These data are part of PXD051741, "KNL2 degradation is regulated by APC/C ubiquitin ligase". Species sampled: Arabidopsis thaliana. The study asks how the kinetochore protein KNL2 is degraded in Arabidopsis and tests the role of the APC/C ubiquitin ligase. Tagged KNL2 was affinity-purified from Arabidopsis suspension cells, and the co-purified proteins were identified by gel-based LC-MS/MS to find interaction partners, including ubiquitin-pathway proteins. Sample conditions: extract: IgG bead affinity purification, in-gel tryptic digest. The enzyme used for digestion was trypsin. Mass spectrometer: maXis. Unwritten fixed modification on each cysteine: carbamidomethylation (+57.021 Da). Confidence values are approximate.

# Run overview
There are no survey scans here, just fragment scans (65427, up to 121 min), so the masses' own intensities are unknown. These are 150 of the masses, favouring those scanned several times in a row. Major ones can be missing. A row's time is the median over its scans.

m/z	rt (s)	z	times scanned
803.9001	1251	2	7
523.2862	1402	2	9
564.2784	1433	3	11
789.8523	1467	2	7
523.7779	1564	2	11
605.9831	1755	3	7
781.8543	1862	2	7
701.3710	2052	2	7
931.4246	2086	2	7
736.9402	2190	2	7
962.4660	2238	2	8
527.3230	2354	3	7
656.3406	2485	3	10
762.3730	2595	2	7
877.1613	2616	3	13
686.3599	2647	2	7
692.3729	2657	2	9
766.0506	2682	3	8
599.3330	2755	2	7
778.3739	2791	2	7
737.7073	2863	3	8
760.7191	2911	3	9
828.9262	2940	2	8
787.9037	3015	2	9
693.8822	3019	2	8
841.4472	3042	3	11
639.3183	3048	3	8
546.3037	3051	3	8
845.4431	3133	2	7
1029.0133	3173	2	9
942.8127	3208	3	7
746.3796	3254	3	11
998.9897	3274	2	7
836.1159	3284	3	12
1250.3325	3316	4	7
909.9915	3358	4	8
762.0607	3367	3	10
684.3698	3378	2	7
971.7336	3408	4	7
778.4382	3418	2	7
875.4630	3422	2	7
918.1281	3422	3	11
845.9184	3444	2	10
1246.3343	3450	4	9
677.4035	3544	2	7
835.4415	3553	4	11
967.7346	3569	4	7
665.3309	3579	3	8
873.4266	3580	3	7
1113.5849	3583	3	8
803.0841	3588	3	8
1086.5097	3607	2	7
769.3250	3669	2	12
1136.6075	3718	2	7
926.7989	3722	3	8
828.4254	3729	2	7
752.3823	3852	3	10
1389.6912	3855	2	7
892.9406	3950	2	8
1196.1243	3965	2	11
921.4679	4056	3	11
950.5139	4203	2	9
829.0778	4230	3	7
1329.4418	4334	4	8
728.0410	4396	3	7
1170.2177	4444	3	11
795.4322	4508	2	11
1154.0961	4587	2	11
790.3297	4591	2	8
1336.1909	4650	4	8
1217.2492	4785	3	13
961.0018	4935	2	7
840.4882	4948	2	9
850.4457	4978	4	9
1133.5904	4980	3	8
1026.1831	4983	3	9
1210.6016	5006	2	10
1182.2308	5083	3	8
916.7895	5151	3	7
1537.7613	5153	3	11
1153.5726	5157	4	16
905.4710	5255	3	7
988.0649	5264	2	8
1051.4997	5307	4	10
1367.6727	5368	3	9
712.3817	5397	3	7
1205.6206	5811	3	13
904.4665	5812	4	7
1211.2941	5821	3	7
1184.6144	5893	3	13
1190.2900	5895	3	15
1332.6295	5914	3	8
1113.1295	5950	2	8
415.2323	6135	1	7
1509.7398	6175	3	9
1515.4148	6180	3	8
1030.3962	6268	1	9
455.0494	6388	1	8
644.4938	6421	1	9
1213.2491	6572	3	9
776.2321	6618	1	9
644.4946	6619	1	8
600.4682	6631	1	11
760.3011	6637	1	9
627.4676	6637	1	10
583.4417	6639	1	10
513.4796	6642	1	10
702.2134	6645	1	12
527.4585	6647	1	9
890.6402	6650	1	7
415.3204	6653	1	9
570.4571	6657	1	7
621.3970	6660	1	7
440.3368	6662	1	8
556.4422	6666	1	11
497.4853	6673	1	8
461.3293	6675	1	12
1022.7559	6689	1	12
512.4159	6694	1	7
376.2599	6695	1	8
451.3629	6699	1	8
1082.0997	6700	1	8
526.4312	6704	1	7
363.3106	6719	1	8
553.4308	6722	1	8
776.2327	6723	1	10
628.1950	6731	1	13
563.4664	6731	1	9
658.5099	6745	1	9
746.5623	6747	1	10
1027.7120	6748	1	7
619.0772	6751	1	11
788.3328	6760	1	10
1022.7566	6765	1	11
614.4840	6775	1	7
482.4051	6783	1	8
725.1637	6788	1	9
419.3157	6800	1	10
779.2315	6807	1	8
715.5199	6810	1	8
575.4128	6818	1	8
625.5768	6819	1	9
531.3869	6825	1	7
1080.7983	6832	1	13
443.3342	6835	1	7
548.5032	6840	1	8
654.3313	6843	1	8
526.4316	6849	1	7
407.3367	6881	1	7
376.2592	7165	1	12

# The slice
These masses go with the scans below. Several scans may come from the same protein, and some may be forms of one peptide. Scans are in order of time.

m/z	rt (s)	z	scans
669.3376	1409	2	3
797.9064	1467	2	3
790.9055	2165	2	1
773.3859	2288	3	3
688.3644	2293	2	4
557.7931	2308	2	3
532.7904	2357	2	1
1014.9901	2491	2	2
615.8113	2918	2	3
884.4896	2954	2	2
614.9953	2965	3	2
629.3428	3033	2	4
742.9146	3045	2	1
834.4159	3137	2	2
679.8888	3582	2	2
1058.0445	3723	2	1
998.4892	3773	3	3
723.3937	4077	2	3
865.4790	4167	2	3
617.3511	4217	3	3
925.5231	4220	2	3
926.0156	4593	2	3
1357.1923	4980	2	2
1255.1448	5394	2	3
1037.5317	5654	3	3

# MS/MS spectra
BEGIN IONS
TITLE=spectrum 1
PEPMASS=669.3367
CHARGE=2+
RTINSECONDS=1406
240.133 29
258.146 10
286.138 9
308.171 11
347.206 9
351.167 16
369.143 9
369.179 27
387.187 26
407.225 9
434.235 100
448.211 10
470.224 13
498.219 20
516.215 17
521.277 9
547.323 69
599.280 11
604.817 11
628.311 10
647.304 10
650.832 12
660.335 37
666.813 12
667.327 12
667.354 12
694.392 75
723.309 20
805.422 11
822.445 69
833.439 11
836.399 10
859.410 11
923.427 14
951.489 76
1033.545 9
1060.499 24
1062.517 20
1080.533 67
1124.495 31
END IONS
Best match: EKEEQFISATR
Confidence: very high
Source protein: Protein CTR9 homolog (VIP6, B5X0I6)
Labelled peaks:
| m/z | ion |
|---|---|
| 240.133 | b(2)-H2O |
| 258.146 | b(2) |
| 347.206 | y(3) |
| 369.179 | b(3)-H2O |
| 387.187 | b(3) |
| 434.235 | y(4) |
| 498.219 | b(4)-H2O |
| 547.323 | y(5) |
| 604.817 | y(10)(2+) |
| 660.335 | prec-H2O(2+) |
| 694.392 | y(6) |
| 805.422 | y(7)-NH3 |
| 822.445 | y(7) |
| 951.489 | y(8) |
| 1062.517 | b(9) |
| 1080.533 | y(9) |

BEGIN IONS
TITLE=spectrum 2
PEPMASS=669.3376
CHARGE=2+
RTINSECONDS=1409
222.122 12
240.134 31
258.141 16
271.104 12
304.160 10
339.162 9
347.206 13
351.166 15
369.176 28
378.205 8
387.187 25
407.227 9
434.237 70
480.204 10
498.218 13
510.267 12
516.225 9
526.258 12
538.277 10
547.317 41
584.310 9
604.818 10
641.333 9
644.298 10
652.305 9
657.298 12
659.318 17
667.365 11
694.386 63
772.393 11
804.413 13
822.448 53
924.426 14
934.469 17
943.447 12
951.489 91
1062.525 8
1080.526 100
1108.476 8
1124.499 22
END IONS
The same precursor as scan 1 and at about the same time. Shared peaks include that scan's y(3), y(4), y(5), y(6), y(7), y(8), y(9) and y(10)(2+).
Best match: EKEEQFISATR
Confidence: very high
Source protein: Protein CTR9 homolog (VIP6, B5X0I6)
Labelled peaks:
| m/z | ion |
|---|---|
| 240.134 | b(2)-H2O |
| 258.141 | b(2) |
| 347.206 | y(3) |
| 369.176 | b(3)-H2O |
| 387.187 | b(3) |
| 434.237 | y(4) |
| 498.218 | b(4)-H2O |
| 516.225 | b(4) |
| 547.317 | y(5) |
| 604.818 | y(10)(2+) |
| 644.298 | b(5) |
| 694.386 | y(6) |
| 822.448 | y(7) |
| 934.469 | y(8)-NH3 |
| 951.489 | y(8) |
| 1062.525 | b(9) |
| 1080.526 | y(9) |

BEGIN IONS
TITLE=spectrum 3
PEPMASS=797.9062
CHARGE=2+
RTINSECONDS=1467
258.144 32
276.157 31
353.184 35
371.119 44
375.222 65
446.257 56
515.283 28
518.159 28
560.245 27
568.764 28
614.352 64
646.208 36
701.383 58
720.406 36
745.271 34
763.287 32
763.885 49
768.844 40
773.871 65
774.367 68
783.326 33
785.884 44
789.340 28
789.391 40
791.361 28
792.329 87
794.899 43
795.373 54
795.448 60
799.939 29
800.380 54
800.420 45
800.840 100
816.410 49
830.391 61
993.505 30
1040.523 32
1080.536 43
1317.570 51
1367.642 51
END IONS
Best match: KVESASGDTNFQALK
Confidence: high
Source protein: Chaperone protein ClpB1 (CLPB1, P42730)
Labelled peaks:
| m/z | ion |
|---|---|
| 515.283 | b(5) |
| 568.764 | b(11)(2+) |
| 720.406 | y(6) |
| 774.367 | b(8) |
| 789.391 | prec-NH3(2+) |
| 993.505 | y(9) |
| 1080.536 | y(10) |
| 1367.642 | y(13) |

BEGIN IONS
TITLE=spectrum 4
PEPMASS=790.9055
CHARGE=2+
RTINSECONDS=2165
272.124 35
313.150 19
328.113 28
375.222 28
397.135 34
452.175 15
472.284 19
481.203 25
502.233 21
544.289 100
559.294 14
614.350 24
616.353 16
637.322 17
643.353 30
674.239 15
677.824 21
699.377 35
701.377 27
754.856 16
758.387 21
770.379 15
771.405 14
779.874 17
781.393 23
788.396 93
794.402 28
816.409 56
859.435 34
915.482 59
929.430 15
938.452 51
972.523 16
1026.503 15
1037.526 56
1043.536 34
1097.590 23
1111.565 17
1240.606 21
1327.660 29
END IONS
Best match: LIESGHSVDVPWNK
Confidence: high
Source protein: Protein CTR9 homolog (VIP6, B5X0I6)
Labelled peaks:
| m/z | ion |
|---|---|
| 544.289 | y(4) |
| 637.322 | b(6) |
| 643.353 | y(5) |
| 677.824 | y(12)(2+) |
| 758.387 | y(6) |
| 938.452 | b(9) |
| 1037.526 | b(10) |

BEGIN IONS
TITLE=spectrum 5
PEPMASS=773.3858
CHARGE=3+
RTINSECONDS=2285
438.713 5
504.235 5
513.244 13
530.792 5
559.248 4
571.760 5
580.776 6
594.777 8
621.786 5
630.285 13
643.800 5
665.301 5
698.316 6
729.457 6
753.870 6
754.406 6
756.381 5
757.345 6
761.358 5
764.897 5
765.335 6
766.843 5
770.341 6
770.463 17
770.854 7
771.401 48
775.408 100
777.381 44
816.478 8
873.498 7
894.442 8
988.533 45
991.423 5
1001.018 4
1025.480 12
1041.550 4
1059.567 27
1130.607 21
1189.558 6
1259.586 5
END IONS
Best match: VLTQHNSNMYAAN(deam)GSGIVLAEK
Confidence: high
Source protein: Protein CTR9 homolog (VIP6, B5X0I6)
Labelled peaks:
| m/z | ion |
|---|---|
| 438.713 | b(8)-H2O(2+) |
| 504.235 | b(9)-H2O(2+) |
| 513.244 | b(9)(2+) |
| 594.777 | b(10)(2+) |
| 621.786 | b(11)-NH3(2+) |
| 630.285 | b(11)(2+) |
| 729.457 | y(7) |
| 761.358 | y(15)-NH3(2+) |
| 816.478 | y(8) |
| 873.498 | y(9) |
| 894.442 | b(8) |
| 988.533 | y(10) |
| 1025.480 | b(9) |
| 1041.550 | y(11)-H2O |
| 1059.567 | y(11) |
| 1130.607 | y(12) |
| 1259.586 | b(11) |

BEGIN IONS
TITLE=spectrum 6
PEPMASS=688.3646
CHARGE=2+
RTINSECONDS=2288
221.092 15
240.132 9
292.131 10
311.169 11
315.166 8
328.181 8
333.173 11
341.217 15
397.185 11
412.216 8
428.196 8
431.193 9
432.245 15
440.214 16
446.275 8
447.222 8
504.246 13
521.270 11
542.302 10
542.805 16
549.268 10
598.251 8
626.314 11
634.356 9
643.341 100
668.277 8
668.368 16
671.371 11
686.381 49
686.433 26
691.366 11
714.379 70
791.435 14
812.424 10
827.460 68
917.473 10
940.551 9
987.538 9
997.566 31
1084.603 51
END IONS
Best match: YGASGLLAPNVEGK
Confidence: very high
Source protein: 4-coumarate--CoA ligase-like 2 (4CLL2, Q84P25)
Labelled peaks:
| m/z | ion |
|---|---|
| 221.092 | b(2) |
| 292.131 | b(3) |
| 311.169 | int PNV |
| 315.166 | y(3)-H2O |
| 333.173 | y(3) |
| 432.245 | y(4) |
| 440.214 | int PNVE |
| 521.270 | a(6) |
| 542.805 | y(11)(2+) |
| 549.268 | b(6) |
| 626.314 | y(6)-NH3 |
| 643.341 | y(6) |
| 714.379 | y(7) |
| 812.424 | b(9)-H2O |
| 827.460 | y(8) |
| 940.551 | y(9) |
| 997.566 | y(10) |
| 1084.603 | y(11) |

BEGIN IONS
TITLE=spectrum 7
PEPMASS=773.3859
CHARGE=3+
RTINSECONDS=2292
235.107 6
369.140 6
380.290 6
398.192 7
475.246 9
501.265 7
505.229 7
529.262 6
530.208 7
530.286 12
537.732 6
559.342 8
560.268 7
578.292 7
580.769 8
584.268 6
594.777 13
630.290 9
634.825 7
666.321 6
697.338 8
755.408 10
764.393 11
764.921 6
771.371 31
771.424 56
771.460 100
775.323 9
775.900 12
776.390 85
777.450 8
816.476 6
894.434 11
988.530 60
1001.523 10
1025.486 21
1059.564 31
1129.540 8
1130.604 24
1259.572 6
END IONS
Same precursor as scan 5 and at about the same time. The peaks in common include scan 5's b(9), b(10)(2+), b(11), b(11)(2+), y(8), y(10), y(11) and y(12).
Best match: VLTQHNSNMYAAN(deam)GSGIVLAEK
Confidence: high
Source protein: Protein CTR9 homolog (VIP6, B5X0I6)
Labelled peaks:
| m/z | ion |
|---|---|
| 530.286 | y(11)(2+) |
| 559.342 | y(5) |
| 594.777 | b(10)(2+) |
| 630.290 | b(11)(2+) |
| 816.476 | y(8) |
| 894.434 | b(8) |
| 988.530 | y(10) |
| 1025.486 | b(9) |
| 1059.564 | y(11) |
| 1130.604 | y(12) |
| 1259.572 | b(11) |

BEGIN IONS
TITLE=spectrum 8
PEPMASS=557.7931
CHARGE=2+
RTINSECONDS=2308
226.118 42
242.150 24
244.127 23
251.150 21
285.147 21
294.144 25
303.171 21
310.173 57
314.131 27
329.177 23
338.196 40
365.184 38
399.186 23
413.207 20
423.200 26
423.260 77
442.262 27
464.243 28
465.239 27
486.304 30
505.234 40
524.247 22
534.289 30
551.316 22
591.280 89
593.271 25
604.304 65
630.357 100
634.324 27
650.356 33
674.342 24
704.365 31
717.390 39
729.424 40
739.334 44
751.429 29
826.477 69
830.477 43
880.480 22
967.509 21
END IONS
Best match: FSESLQLYK
Confidence: very high
Source protein: Protein CTR9 homolog (VIP6, B5X0I6)
Labelled peaks:
| m/z | ion |
|---|---|
| 310.173 | y(2) |
| 423.260 | y(3) |
| 534.289 | y(4)-NH3 |
| 551.316 | y(4) |
| 751.429 | y(6) |
| 880.480 | y(7) |
| 967.509 | y(8) |

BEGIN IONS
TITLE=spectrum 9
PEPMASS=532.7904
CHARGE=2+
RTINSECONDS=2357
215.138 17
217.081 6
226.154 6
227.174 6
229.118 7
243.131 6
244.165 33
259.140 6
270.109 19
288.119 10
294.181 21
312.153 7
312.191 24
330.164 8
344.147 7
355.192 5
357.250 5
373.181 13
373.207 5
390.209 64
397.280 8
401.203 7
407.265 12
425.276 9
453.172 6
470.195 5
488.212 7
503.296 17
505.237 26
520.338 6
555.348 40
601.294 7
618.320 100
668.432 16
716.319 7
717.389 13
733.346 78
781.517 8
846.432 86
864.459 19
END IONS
Best match: TVFVDAVTGR
Confidence: high
Source protein: 4-coumarate--CoA ligase-like 2 (4CLL2, Q84P25)
Labelled peaks:
| m/z | ion |
|---|---|
| 503.296 | y(5) |
| 601.294 | y(6)-NH3 |
| 618.320 | y(6) |
| 717.389 | y(7) |
| 846.432 | y(8)-H2O |
| 864.459 | y(8) |

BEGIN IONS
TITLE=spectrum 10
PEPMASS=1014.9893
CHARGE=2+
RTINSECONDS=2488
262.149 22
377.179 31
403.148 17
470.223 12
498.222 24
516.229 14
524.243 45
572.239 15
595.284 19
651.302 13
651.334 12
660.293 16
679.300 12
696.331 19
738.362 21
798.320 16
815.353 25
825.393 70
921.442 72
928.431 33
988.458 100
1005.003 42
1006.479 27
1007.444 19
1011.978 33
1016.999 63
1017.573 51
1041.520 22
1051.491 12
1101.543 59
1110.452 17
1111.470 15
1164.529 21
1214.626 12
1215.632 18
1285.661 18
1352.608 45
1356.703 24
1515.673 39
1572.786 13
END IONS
Best match: VNQDDTAALLYSSGTTGTSK
Confidence: very high
Source protein: 4-coumarate--CoA ligase-like 2 (4CLL2, Q84P25)
Labelled peaks:
| m/z | ion |
|---|---|
| 403.148 | int DDTA |
| 651.334 | y(7) |
| 738.362 | y(8) |
| 798.320 | b(8)-NH3 |
| 815.353 | b(8) |
| 825.393 | y(9) |
| 928.431 | b(9) |
| 988.458 | y(10) |
| 1006.479 | prec-NH3(2+) |
| 1041.520 | b(10) |
| 1101.543 | y(11) |
| 1214.626 | y(12) |
| 1285.661 | y(13) |
| 1356.703 | y(14) |
| 1572.786 | y(16) |

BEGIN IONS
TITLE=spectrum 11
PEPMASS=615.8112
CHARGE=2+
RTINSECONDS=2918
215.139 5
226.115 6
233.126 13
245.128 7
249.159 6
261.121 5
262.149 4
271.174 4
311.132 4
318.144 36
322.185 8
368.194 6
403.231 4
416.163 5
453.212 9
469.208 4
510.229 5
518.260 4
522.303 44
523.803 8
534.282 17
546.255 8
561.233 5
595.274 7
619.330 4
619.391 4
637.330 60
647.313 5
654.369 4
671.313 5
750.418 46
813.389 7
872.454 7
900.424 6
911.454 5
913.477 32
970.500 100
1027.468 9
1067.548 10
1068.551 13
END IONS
Best match: YPGYIDAYLR
Confidence: very high
Source protein: Protein CTR9 homolog (VIP6, B5X0I6)
Labelled peaks:
| m/z | ion |
|---|---|
| 233.126 | a(2) |
| 261.121 | b(2) |
| 271.174 | y(2)-NH3 |
| 318.144 | b(3) |
| 522.303 | y(4) |
| 534.282 | y(9)(2+) |
| 546.255 | int PGYID |
| 637.330 | y(5) |
| 750.418 | y(6) |
| 913.477 | y(7) |
| 970.500 | y(8) |
| 1067.548 | y(9) |
| 1068.551 | y(9) iso1 |

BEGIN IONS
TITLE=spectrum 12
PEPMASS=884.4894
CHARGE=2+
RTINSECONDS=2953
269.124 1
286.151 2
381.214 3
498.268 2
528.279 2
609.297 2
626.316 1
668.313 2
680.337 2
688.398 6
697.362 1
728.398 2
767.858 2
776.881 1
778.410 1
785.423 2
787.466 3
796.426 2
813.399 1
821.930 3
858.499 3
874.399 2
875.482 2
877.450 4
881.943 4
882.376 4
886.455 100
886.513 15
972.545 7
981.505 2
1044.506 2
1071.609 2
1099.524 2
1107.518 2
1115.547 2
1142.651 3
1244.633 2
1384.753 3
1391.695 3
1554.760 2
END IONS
Best match: VVGQNQAVNAVSEAILR
Confidence: very high
Source protein: Chaperone protein ClpB1 (CLPB1, P42730)
Labelled peaks:
| m/z | ion |
|---|---|
| 498.268 | b(5) |
| 609.297 | b(6)-NH3 |
| 626.316 | b(6) |
| 680.337 | b(7)-NH3 |
| 688.398 | y(6) |
| 697.362 | b(7) |
| 778.410 | b(8)-H2O |
| 785.423 | y(15)(2+) |
| 787.466 | y(7) |
| 796.426 | b(8) |
| 858.499 | y(8) |
| 875.482 | prec-H2O(2+) |
| 972.545 | y(9) |
| 981.505 | b(10) |
| 1071.609 | y(10) |
| 1142.651 | y(11) |
| 1384.753 | y(13) |

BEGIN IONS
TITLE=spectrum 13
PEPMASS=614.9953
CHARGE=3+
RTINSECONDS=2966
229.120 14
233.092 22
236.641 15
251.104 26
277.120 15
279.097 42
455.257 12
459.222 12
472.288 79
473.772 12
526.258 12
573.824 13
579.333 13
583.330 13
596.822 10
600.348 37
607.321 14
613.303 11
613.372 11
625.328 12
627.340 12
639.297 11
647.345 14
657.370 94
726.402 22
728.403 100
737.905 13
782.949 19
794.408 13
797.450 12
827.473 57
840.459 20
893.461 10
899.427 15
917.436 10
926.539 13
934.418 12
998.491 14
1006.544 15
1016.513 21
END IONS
Best match: YDLSSLHTVVAGGAPLSR
Confidence: very high
Source protein: 4-coumarate--CoA ligase-like 2 (4CLL2, Q84P25)
Labelled peaks:
| m/z | ion |
|---|---|
| 229.120 | int DL |
| 251.104 | a(2) |
| 279.097 | b(2) |
| 455.257 | y(4)-NH3 |
| 459.222 | b(8)(2+) |
| 472.288 | y(4) |
| 573.824 | y(12)-H2O(2+) |
| 600.348 | y(6) |
| 657.370 | y(7) |
| 726.402 | y(15)(2+) |
| 728.403 | y(8) |
| 782.949 | y(16)(2+) |
| 827.473 | y(9) |
| 840.459 | y(17)(2+) |
| 899.427 | b(8)-H2O |
| 917.436 | b(8) |
| 926.539 | y(10) |
| 998.491 | b(9)-H2O |
| 1016.513 | b(9) |

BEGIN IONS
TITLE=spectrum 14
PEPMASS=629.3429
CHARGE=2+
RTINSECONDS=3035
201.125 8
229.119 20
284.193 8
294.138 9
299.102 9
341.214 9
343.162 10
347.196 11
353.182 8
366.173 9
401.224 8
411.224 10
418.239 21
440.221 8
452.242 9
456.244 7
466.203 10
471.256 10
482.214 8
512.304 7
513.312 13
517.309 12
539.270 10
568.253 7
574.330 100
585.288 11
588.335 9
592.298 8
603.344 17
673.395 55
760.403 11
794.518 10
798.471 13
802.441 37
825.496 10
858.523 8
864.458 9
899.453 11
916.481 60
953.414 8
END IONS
Best match: DLLNEVGVATAR
Confidence: very high
Source protein: Chaperone protein ClpB1 (CLPB1, P42730)
Labelled peaks:
| m/z | ion |
|---|---|
| 201.125 | a(2) |
| 229.119 | b(2) |
| 343.162 | int NEV |
| 418.239 | y(4) |
| 456.244 | b(4) |
| 517.309 | y(5) |
| 574.330 | y(6) |
| 585.288 | b(5) |
| 673.395 | y(7) |
| 802.441 | y(8) |
| 899.453 | y(9)-NH3 |
| 916.481 | y(9) |

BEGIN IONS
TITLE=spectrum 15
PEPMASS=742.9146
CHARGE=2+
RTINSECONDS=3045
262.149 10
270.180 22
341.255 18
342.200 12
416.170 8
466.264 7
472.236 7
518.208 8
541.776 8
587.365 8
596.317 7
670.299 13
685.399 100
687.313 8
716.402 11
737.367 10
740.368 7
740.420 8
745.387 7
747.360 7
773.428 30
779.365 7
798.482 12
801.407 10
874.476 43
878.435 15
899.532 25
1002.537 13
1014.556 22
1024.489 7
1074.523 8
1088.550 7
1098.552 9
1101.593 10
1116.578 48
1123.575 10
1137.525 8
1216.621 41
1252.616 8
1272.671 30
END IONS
Best match: VLGVNQTGELWIR
Confidence: very high
Source protein: 4-coumarate--CoA ligase-like 2 (4CLL2, Q84P25)
Labelled peaks:
| m/z | ion |
|---|---|
| 270.180 | b(3) |
| 466.264 | b(5)-NH3 |
| 587.365 | y(4) |
| 716.402 | y(5) |
| 773.428 | y(6) |
| 874.476 | y(7) |
| 1002.537 | y(8) |
| 1116.578 | y(9) |
| 1272.671 | y(11) |

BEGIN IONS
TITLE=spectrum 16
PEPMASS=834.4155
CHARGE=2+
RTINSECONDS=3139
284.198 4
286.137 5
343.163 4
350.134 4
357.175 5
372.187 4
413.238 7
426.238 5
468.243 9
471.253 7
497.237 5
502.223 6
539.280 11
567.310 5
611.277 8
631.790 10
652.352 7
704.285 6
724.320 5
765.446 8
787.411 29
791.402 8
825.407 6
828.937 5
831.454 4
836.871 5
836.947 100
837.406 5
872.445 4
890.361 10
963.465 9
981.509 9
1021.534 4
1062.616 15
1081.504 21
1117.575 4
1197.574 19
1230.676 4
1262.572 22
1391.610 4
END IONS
Best match: VGSNLSESEIMGFVAK
Confidence: high
Source protein: 4-coumarate--CoA ligase-like 2 (4CLL2, Q84P25)
Labelled peaks:
| m/z | ion |
|---|---|
| 471.253 | b(5) |
| 652.352 | y(6) |
| 765.446 | y(7) |
| 825.407 | prec-H2O(2+) |
| 981.509 | y(9) |
| 1197.574 | y(11) |

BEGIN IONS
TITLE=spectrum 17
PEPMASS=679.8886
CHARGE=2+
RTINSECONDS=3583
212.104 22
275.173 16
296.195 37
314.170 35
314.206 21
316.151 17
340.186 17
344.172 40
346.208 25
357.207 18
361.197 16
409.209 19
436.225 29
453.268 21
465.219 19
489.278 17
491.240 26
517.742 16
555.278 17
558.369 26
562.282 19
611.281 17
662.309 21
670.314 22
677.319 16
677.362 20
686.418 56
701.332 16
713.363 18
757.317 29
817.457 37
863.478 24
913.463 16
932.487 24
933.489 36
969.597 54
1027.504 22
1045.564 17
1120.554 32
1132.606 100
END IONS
Best match: LISLDMGALVAGAK
Confidence: very high
Source protein: Chaperone protein ClpB1 (CLPB1, P42730)
Labelled peaks:
| m/z | ion |
|---|---|
| 275.173 | y(3) |
| 296.195 | b(3)-H2O |
| 314.206 | b(3) |
| 316.151 | int SLD |
| 346.208 | y(4) |
| 558.369 | y(6) |
| 686.418 | y(8) |
| 817.457 | y(9) |
| 932.487 | y(10) |
| 1045.564 | y(11) |
| 1132.606 | y(12) |

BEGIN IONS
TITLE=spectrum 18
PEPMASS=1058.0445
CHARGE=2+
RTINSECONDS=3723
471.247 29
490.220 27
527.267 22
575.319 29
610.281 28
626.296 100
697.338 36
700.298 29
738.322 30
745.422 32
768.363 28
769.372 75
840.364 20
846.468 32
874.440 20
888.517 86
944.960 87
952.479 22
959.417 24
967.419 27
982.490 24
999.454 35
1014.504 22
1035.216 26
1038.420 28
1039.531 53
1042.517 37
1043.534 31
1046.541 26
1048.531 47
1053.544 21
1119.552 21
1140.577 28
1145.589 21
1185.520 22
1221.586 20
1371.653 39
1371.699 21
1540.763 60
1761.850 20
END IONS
Best match: ILQGYGLTESTAIAASMFNK
Confidence: very high
Source protein: 4-coumarate--CoA ligase-like 2 (4CLL2, Q84P25)
Labelled peaks:
| m/z | ion |
|---|---|
| 527.267 | y(10)(2+) |
| 575.319 | b(5) |
| 626.296 | y(5) |
| 697.338 | y(6) |
| 745.422 | b(7) |
| 768.363 | y(7) |
| 846.468 | b(8) |
| 944.960 | y(18)(2+) |
| 952.479 | y(9) |
| 1053.544 | y(10) |
| 1140.577 | y(11) |
| 1145.589 | b(11)-H2O |
| 1540.763 | y(15) |

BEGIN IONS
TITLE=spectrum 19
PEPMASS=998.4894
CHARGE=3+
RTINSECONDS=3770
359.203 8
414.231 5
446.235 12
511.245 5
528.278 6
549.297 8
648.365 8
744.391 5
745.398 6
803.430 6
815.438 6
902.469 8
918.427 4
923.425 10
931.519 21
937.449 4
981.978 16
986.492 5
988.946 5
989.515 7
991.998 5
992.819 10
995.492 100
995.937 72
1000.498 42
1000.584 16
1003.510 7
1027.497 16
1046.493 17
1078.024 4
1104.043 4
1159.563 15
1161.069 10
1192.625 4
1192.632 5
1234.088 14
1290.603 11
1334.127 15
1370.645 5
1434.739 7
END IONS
Best match: LAAASNFNLPVVLMDDYHVPSQTYGDR
Confidence: high
Source protein: a variant or close relative of 4-coumarate--CoA ligase-like 2 (4CLL2, Q84P25)
Labelled peaks:
| m/z | ion |
|---|---|
| 414.231 | b(5) |
| 511.245 | b(6)-NH3 |
| 528.278 | b(6) |
| 902.469 | b(9) |
| 923.425 | y(8) |
| 986.492 | b(18)(2+) |
| 988.946 | y(17)-H2O(2+) |
| 992.819 | prec-NH3(3+) |
| 1027.497 | b(19)-NH3(2+) |
| 1046.493 | y(18)(2+) |
| 1159.563 | y(10) |
| 1234.088 | b(23)-NH3(2+) |
| 1290.603 | y(22)(2+) |
| 1334.127 | y(23)(2+) |

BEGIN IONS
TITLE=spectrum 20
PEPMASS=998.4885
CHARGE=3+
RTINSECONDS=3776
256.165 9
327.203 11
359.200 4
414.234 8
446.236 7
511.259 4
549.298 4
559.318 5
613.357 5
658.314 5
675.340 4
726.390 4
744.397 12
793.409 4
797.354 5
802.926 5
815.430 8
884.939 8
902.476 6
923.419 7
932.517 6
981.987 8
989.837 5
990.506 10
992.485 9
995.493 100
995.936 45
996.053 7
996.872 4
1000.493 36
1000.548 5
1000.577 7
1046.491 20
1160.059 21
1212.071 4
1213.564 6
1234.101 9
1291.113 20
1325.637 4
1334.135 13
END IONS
Same precursor as scan 19 and at about the same time. Shared peaks include scan 19's b(5), b(9), y(8), y(18)(2+) and y(23)(2+).
Best match: LAAASNFNLPVVLMDDYHVPSQTYGDR
Confidence: low
Source protein: a variant or close relative of 4-coumarate--CoA ligase-like 2 (4CLL2, Q84P25), if the peptide is right
Labelled peaks:
| m/z | ion |
|---|---|
| 256.165 | b(3) |
| 327.203 | b(4) |
| 414.234 | b(5) |
| 511.259 | b(6)-NH3 |
| 658.314 | b(7)-NH3 |
| 675.340 | b(7) |
| 902.476 | b(9) |
| 923.419 | y(8) |
| 992.485 | prec-H2O(3+) |
| 1046.491 | y(18)(2+) |
| 1160.059 | y(20)(2+) |
| 1234.101 | b(23)-NH3(2+) |
| 1334.135 | y(23)(2+) |

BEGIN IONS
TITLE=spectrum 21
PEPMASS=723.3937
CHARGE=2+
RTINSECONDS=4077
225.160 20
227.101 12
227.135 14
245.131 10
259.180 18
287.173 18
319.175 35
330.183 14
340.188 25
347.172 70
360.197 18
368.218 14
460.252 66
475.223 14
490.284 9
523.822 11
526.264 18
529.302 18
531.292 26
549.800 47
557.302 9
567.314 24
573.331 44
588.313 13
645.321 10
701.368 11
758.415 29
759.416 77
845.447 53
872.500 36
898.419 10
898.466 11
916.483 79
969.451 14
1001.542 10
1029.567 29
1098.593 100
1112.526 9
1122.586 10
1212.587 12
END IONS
Best match: LSFPELWLGVER
Confidence: very high
Source protein: 4-coumarate--CoA ligase-like 2 (4CLL2, Q84P25)
Labelled peaks:
| m/z | ion |
|---|---|
| 330.183 | b(3)-H2O |
| 340.188 | int PEL |
| 460.252 | y(4) |
| 526.264 | int PELW |
| 549.800 | y(9)(2+) |
| 573.331 | y(5) |
| 759.416 | y(6) |
| 872.500 | y(7) |
| 1001.542 | y(8) |
| 1098.593 | y(9) |

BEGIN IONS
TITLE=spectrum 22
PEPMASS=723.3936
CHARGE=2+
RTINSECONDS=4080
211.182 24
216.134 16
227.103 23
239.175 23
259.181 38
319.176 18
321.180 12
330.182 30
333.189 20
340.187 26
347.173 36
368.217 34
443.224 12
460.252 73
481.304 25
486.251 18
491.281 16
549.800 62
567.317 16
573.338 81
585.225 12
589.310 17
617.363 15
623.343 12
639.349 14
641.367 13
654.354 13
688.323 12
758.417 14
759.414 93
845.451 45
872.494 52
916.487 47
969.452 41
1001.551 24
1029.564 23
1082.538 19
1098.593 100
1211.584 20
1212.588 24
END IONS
The same precursor as scan 21 and at about the same time. Recurring here: that scan's y(4), y(5), y(6), y(7), y(8), y(9) and y(9)(2+).
Best match: LSFPELWLGVER
Confidence: very high
Source protein: 4-coumarate--CoA ligase-like 2 (4CLL2, Q84P25)
Labelled peaks:
| m/z | ion |
|---|---|
| 227.103 | int PE |
| 330.182 | b(3)-H2O |
| 340.187 | int PEL |
| 443.224 | y(4)-NH3 |
| 460.252 | y(4) |
| 549.800 | y(9)(2+) |
| 573.338 | y(5) |
| 623.343 | y(10)(2+) |
| 639.349 | int PELWL |
| 759.414 | y(6) |
| 872.494 | y(7) |
| 1001.551 | y(8) |
| 1098.593 | y(9) |

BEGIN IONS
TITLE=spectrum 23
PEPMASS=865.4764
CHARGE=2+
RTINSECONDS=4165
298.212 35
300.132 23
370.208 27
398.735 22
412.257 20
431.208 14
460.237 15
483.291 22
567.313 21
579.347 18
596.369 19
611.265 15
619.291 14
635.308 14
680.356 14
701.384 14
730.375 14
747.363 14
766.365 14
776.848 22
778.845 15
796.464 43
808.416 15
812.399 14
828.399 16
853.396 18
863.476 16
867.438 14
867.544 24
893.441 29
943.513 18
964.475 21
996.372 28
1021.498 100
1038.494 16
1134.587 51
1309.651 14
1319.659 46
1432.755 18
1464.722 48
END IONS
Best match: IAILNALGAYYSYLGK
Confidence: very high
Source protein: Protein CTR9 homolog (VIP6, B5X0I6)
Labelled peaks:
| m/z | ion |
|---|---|
| 298.212 | b(3) |
| 412.257 | int AILN |
| 567.313 | y(5) |
| 579.347 | b(6)-NH3 |
| 730.375 | y(6) |
| 893.441 | y(7) |
| 964.475 | y(8) |
| 1021.498 | y(9) |
| 1134.587 | y(10) |
| 1319.659 | y(12) |
| 1432.755 | y(13) |

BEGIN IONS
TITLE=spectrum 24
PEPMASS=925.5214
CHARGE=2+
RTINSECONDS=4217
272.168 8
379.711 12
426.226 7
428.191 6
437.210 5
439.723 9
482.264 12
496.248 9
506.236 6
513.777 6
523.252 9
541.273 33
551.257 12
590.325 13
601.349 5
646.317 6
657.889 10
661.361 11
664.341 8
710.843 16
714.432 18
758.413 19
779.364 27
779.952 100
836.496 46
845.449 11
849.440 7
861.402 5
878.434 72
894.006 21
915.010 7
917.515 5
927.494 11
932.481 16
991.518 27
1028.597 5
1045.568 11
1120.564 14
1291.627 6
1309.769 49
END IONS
Best match: AQNNLPLAIELVNEALK
Confidence: low
Source protein: Protein CTR9 homolog (VIP6, B5X0I6), if the peptide is right
Labelled peaks:
| m/z | ion |
|---|---|
| 428.191 | b(4) |
| 523.252 | b(5)-H2O |
| 541.273 | b(5) |
| 917.515 | b(9)-H2O |
| 1028.597 | y(9) |
| 1309.769 | y(12) |

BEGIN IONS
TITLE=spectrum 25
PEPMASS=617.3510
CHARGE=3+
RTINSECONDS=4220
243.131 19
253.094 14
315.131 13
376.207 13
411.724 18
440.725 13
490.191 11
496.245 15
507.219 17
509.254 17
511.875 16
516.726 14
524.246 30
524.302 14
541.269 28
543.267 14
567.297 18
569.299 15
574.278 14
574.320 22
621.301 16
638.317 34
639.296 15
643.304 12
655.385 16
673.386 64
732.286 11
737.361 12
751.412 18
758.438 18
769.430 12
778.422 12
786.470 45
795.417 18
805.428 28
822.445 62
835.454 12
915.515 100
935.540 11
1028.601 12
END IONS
Best match: AQNNLPLAIELVNEALK
Confidence: very high
Source protein: Protein CTR9 homolog (VIP6, B5X0I6)
Labelled peaks:
| m/z | ion |
|---|---|
| 315.131 | int NEA |
| 524.246 | b(5)-NH3 |
| 541.269 | b(5) |
| 574.320 | y(5) |
| 621.301 | b(6)-NH3 |
| 638.317 | b(6) |
| 655.385 | y(12)(2+) |
| 673.386 | y(6) |
| 751.412 | b(7) |
| 769.430 | y(7)-NH3 |
| 786.470 | y(7) |
| 805.428 | b(8)-NH3 |
| 822.445 | b(8) |
| 915.515 | y(8) |
| 935.540 | b(9) |
| 1028.601 | y(9) |

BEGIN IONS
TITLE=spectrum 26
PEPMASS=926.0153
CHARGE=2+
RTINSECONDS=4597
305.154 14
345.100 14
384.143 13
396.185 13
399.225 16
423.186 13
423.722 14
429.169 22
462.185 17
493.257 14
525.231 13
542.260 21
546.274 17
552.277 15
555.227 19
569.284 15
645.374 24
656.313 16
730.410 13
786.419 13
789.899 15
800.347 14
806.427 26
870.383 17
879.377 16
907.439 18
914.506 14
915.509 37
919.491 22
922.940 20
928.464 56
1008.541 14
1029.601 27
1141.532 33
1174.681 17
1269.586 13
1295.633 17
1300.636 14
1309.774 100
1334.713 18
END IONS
Best match: AQN(deam)NLPLAIELVNEALK
Confidence: low
Competing matches: AQNN(deam)LPLAIELVNEALK (very low)
Same sequence; the site is what is uncertain.
Source protein: Protein CTR9 homolog (VIP6, B5X0I6), if the peptide is right
Labelled peaks (best match):
| m/z | ion |
|---|---|
| 429.169 | b(4) |
| 525.231 | b(5)-NH3 |
| 542.260 | b(5) |
| 915.509 | y(8) |
| 919.491 | b(9)-NH3 |
| 1309.774 | y(12) |

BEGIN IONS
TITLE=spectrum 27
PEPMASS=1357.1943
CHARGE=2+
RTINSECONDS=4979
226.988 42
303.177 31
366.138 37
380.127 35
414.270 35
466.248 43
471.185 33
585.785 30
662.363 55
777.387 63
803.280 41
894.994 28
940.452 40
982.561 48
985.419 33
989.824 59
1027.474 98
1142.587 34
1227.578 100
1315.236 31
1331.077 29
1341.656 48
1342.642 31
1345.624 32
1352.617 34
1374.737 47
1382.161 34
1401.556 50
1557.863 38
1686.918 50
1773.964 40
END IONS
Best match: GVALAVTDAALDYILAESYDPVYGAR
Confidence: high
Source protein: Chaperone protein ClpB1 (CLPB1, P42730)
Labelled peaks:
| m/z | ion |
|---|---|
| 303.177 | y(3) |
| 466.248 | y(4) |
| 662.363 | y(6) |
| 777.387 | y(7) |
| 940.452 | y(8) |
| 982.561 | b(11) |
| 1027.474 | y(9) |
| 1227.578 | y(11) |
| 1557.863 | b(16) |
| 1686.918 | b(17) |

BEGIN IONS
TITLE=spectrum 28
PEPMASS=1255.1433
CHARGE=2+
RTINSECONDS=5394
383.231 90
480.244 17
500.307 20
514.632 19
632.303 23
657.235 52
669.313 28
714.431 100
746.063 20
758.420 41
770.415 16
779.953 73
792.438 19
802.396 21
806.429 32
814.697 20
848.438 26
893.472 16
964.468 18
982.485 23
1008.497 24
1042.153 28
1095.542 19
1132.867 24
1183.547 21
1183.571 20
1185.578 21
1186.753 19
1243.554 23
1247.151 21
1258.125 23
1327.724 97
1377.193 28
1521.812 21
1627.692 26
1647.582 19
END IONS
Best match: DAQAFVGLGELLISSDTGAALDAFK
Confidence: high
Source protein: Protein CTR9 homolog (VIP6, B5X0I6)
Labelled peaks:
| m/z | ion |
|---|---|
| 480.244 | y(4) |
| 632.303 | b(6) |
| 893.472 | y(9) |
| 1008.497 | y(10) |
| 1095.542 | y(11) |
| 1327.724 | b(13) |
| 1521.812 | y(15) |

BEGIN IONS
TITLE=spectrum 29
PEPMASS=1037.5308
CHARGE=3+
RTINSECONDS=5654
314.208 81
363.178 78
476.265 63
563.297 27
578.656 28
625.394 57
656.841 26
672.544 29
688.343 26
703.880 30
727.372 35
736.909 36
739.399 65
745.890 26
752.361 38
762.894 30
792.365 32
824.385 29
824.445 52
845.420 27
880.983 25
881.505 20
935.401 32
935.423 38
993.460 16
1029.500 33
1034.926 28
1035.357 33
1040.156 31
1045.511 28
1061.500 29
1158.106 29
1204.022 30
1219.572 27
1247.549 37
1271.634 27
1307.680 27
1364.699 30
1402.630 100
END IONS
Best match: VLQLDPDNVEALVALGIMDLQANDSIGMR
Confidence: high
Source protein: Protein CTR9 homolog (VIP6, B5X0I6)
Labelled peaks:
| m/z | ion |
|---|---|
| 363.178 | y(3) |
| 476.265 | y(4) |
| 563.297 | y(5) |
| 792.365 | y(7) |
| 1219.572 | y(11) |
| 1271.634 | y(24)(2+) |
| 1307.680 | b(12) |

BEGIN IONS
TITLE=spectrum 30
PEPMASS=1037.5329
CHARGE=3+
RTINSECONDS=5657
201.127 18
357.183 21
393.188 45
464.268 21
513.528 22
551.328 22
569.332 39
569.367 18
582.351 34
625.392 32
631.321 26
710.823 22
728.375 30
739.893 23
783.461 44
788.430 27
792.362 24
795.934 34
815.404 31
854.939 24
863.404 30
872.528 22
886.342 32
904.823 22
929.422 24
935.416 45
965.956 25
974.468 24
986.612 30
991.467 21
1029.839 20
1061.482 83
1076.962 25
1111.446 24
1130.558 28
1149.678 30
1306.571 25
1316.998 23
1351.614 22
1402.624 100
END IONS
Best match: VLQLDPDNVEALVALGIMDLQANDSIGMR
Confidence: low
Source protein: Protein CTR9 homolog (VIP6, B5X0I6), if the peptide is right
Labelled peaks:
| m/z | ion |
|---|---|
| 551.328 | b(5)-H2O |
| 569.332 | b(5) |
| 792.362 | y(7) |
| 863.404 | y(8) |
| 991.467 | y(9) |

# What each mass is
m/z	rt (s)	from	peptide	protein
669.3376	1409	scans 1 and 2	EKEEQFISATR	VIP6
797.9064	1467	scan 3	KVESASGDTNFQALK	CLPB1
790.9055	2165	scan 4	LIESGHSVDVPWNK	VIP6
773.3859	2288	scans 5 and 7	VLTQHNSNMYAAN(deam)GSGIVLAEK	VIP6
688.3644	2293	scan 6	YGASGLLAPNVEGK	4CLL2
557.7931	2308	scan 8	FSESLQLYK	VIP6
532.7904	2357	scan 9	TVFVDAVTGR	4CLL2
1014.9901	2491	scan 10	VNQDDTAALLYSSGTTGTSK	4CLL2
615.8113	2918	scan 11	YPGYIDAYLR	VIP6
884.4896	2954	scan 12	VVGQNQAVNAVSEAILR	CLPB1
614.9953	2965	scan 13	YDLSSLHTVVAGGAPLSR	4CLL2
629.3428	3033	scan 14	DLLNEVGVATAR	CLPB1
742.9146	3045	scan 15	VLGVNQTGELWIR	4CLL2
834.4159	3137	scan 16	VGSNLSESEIMGFVAK	4CLL2
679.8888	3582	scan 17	LISLDMGALVAGAK	CLPB1
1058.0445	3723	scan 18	ILQGYGLTESTAIAASMFNK	4CLL2
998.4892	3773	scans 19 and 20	LAAASNFNLPVVLMDDYHVPSQTYGDR	a variant or close relative of 4CLL2
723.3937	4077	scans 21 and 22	LSFPELWLGVER	4CLL2
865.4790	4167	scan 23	IAILNALGAYYSYLGK	VIP6
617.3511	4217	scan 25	AQNNLPLAIELVNEALK	VIP6
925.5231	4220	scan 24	AQNNLPLAIELVNEALK (uncertain)	VIP6, if the peptide is right
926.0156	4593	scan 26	AQN(deam)NLPLAIELVNEALK (only a guess)	VIP6, if the peptide is right
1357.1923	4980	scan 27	GVALAVTDAALDYILAESYDPVYGAR	CLPB1
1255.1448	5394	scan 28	DAQAFVGLGELLISSDTGAALDAFK	VIP6
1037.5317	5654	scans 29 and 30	VLQLDPDNVEALVALGIMDLQANDSIGMR	VIP6

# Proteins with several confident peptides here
- Scans 1, 2, 4, 5, 7, 8, 11, 23, 25, 28 and 29: 9 peptides of Protein CTR9 homolog (VIP6, B5X0I6). These scans cover residues 83-98, 105-115, 178-186, 223-251, 410-434, 510-523, 554-563, 570-586 and 666-687 of its 1091 residues. Scans 24, 26 and 30 may belong here too.
- Scans 3, 12, 14, 17 and 27: 5 peptides of Chaperone protein ClpB1 (CLPB1, P42730). These scans cover residues 125-136, 151-165, 238-251, 571-587 and 792-817 of its 911 residues.
- Scans 6, 9, 10, 13, 15, 16, 18, 19, 21 and 22: 9 peptides of 4-coumarate--CoA ligase-like 2 (4CLL2, Q84P25) or of its close relatives. Scan 20 may belong here too.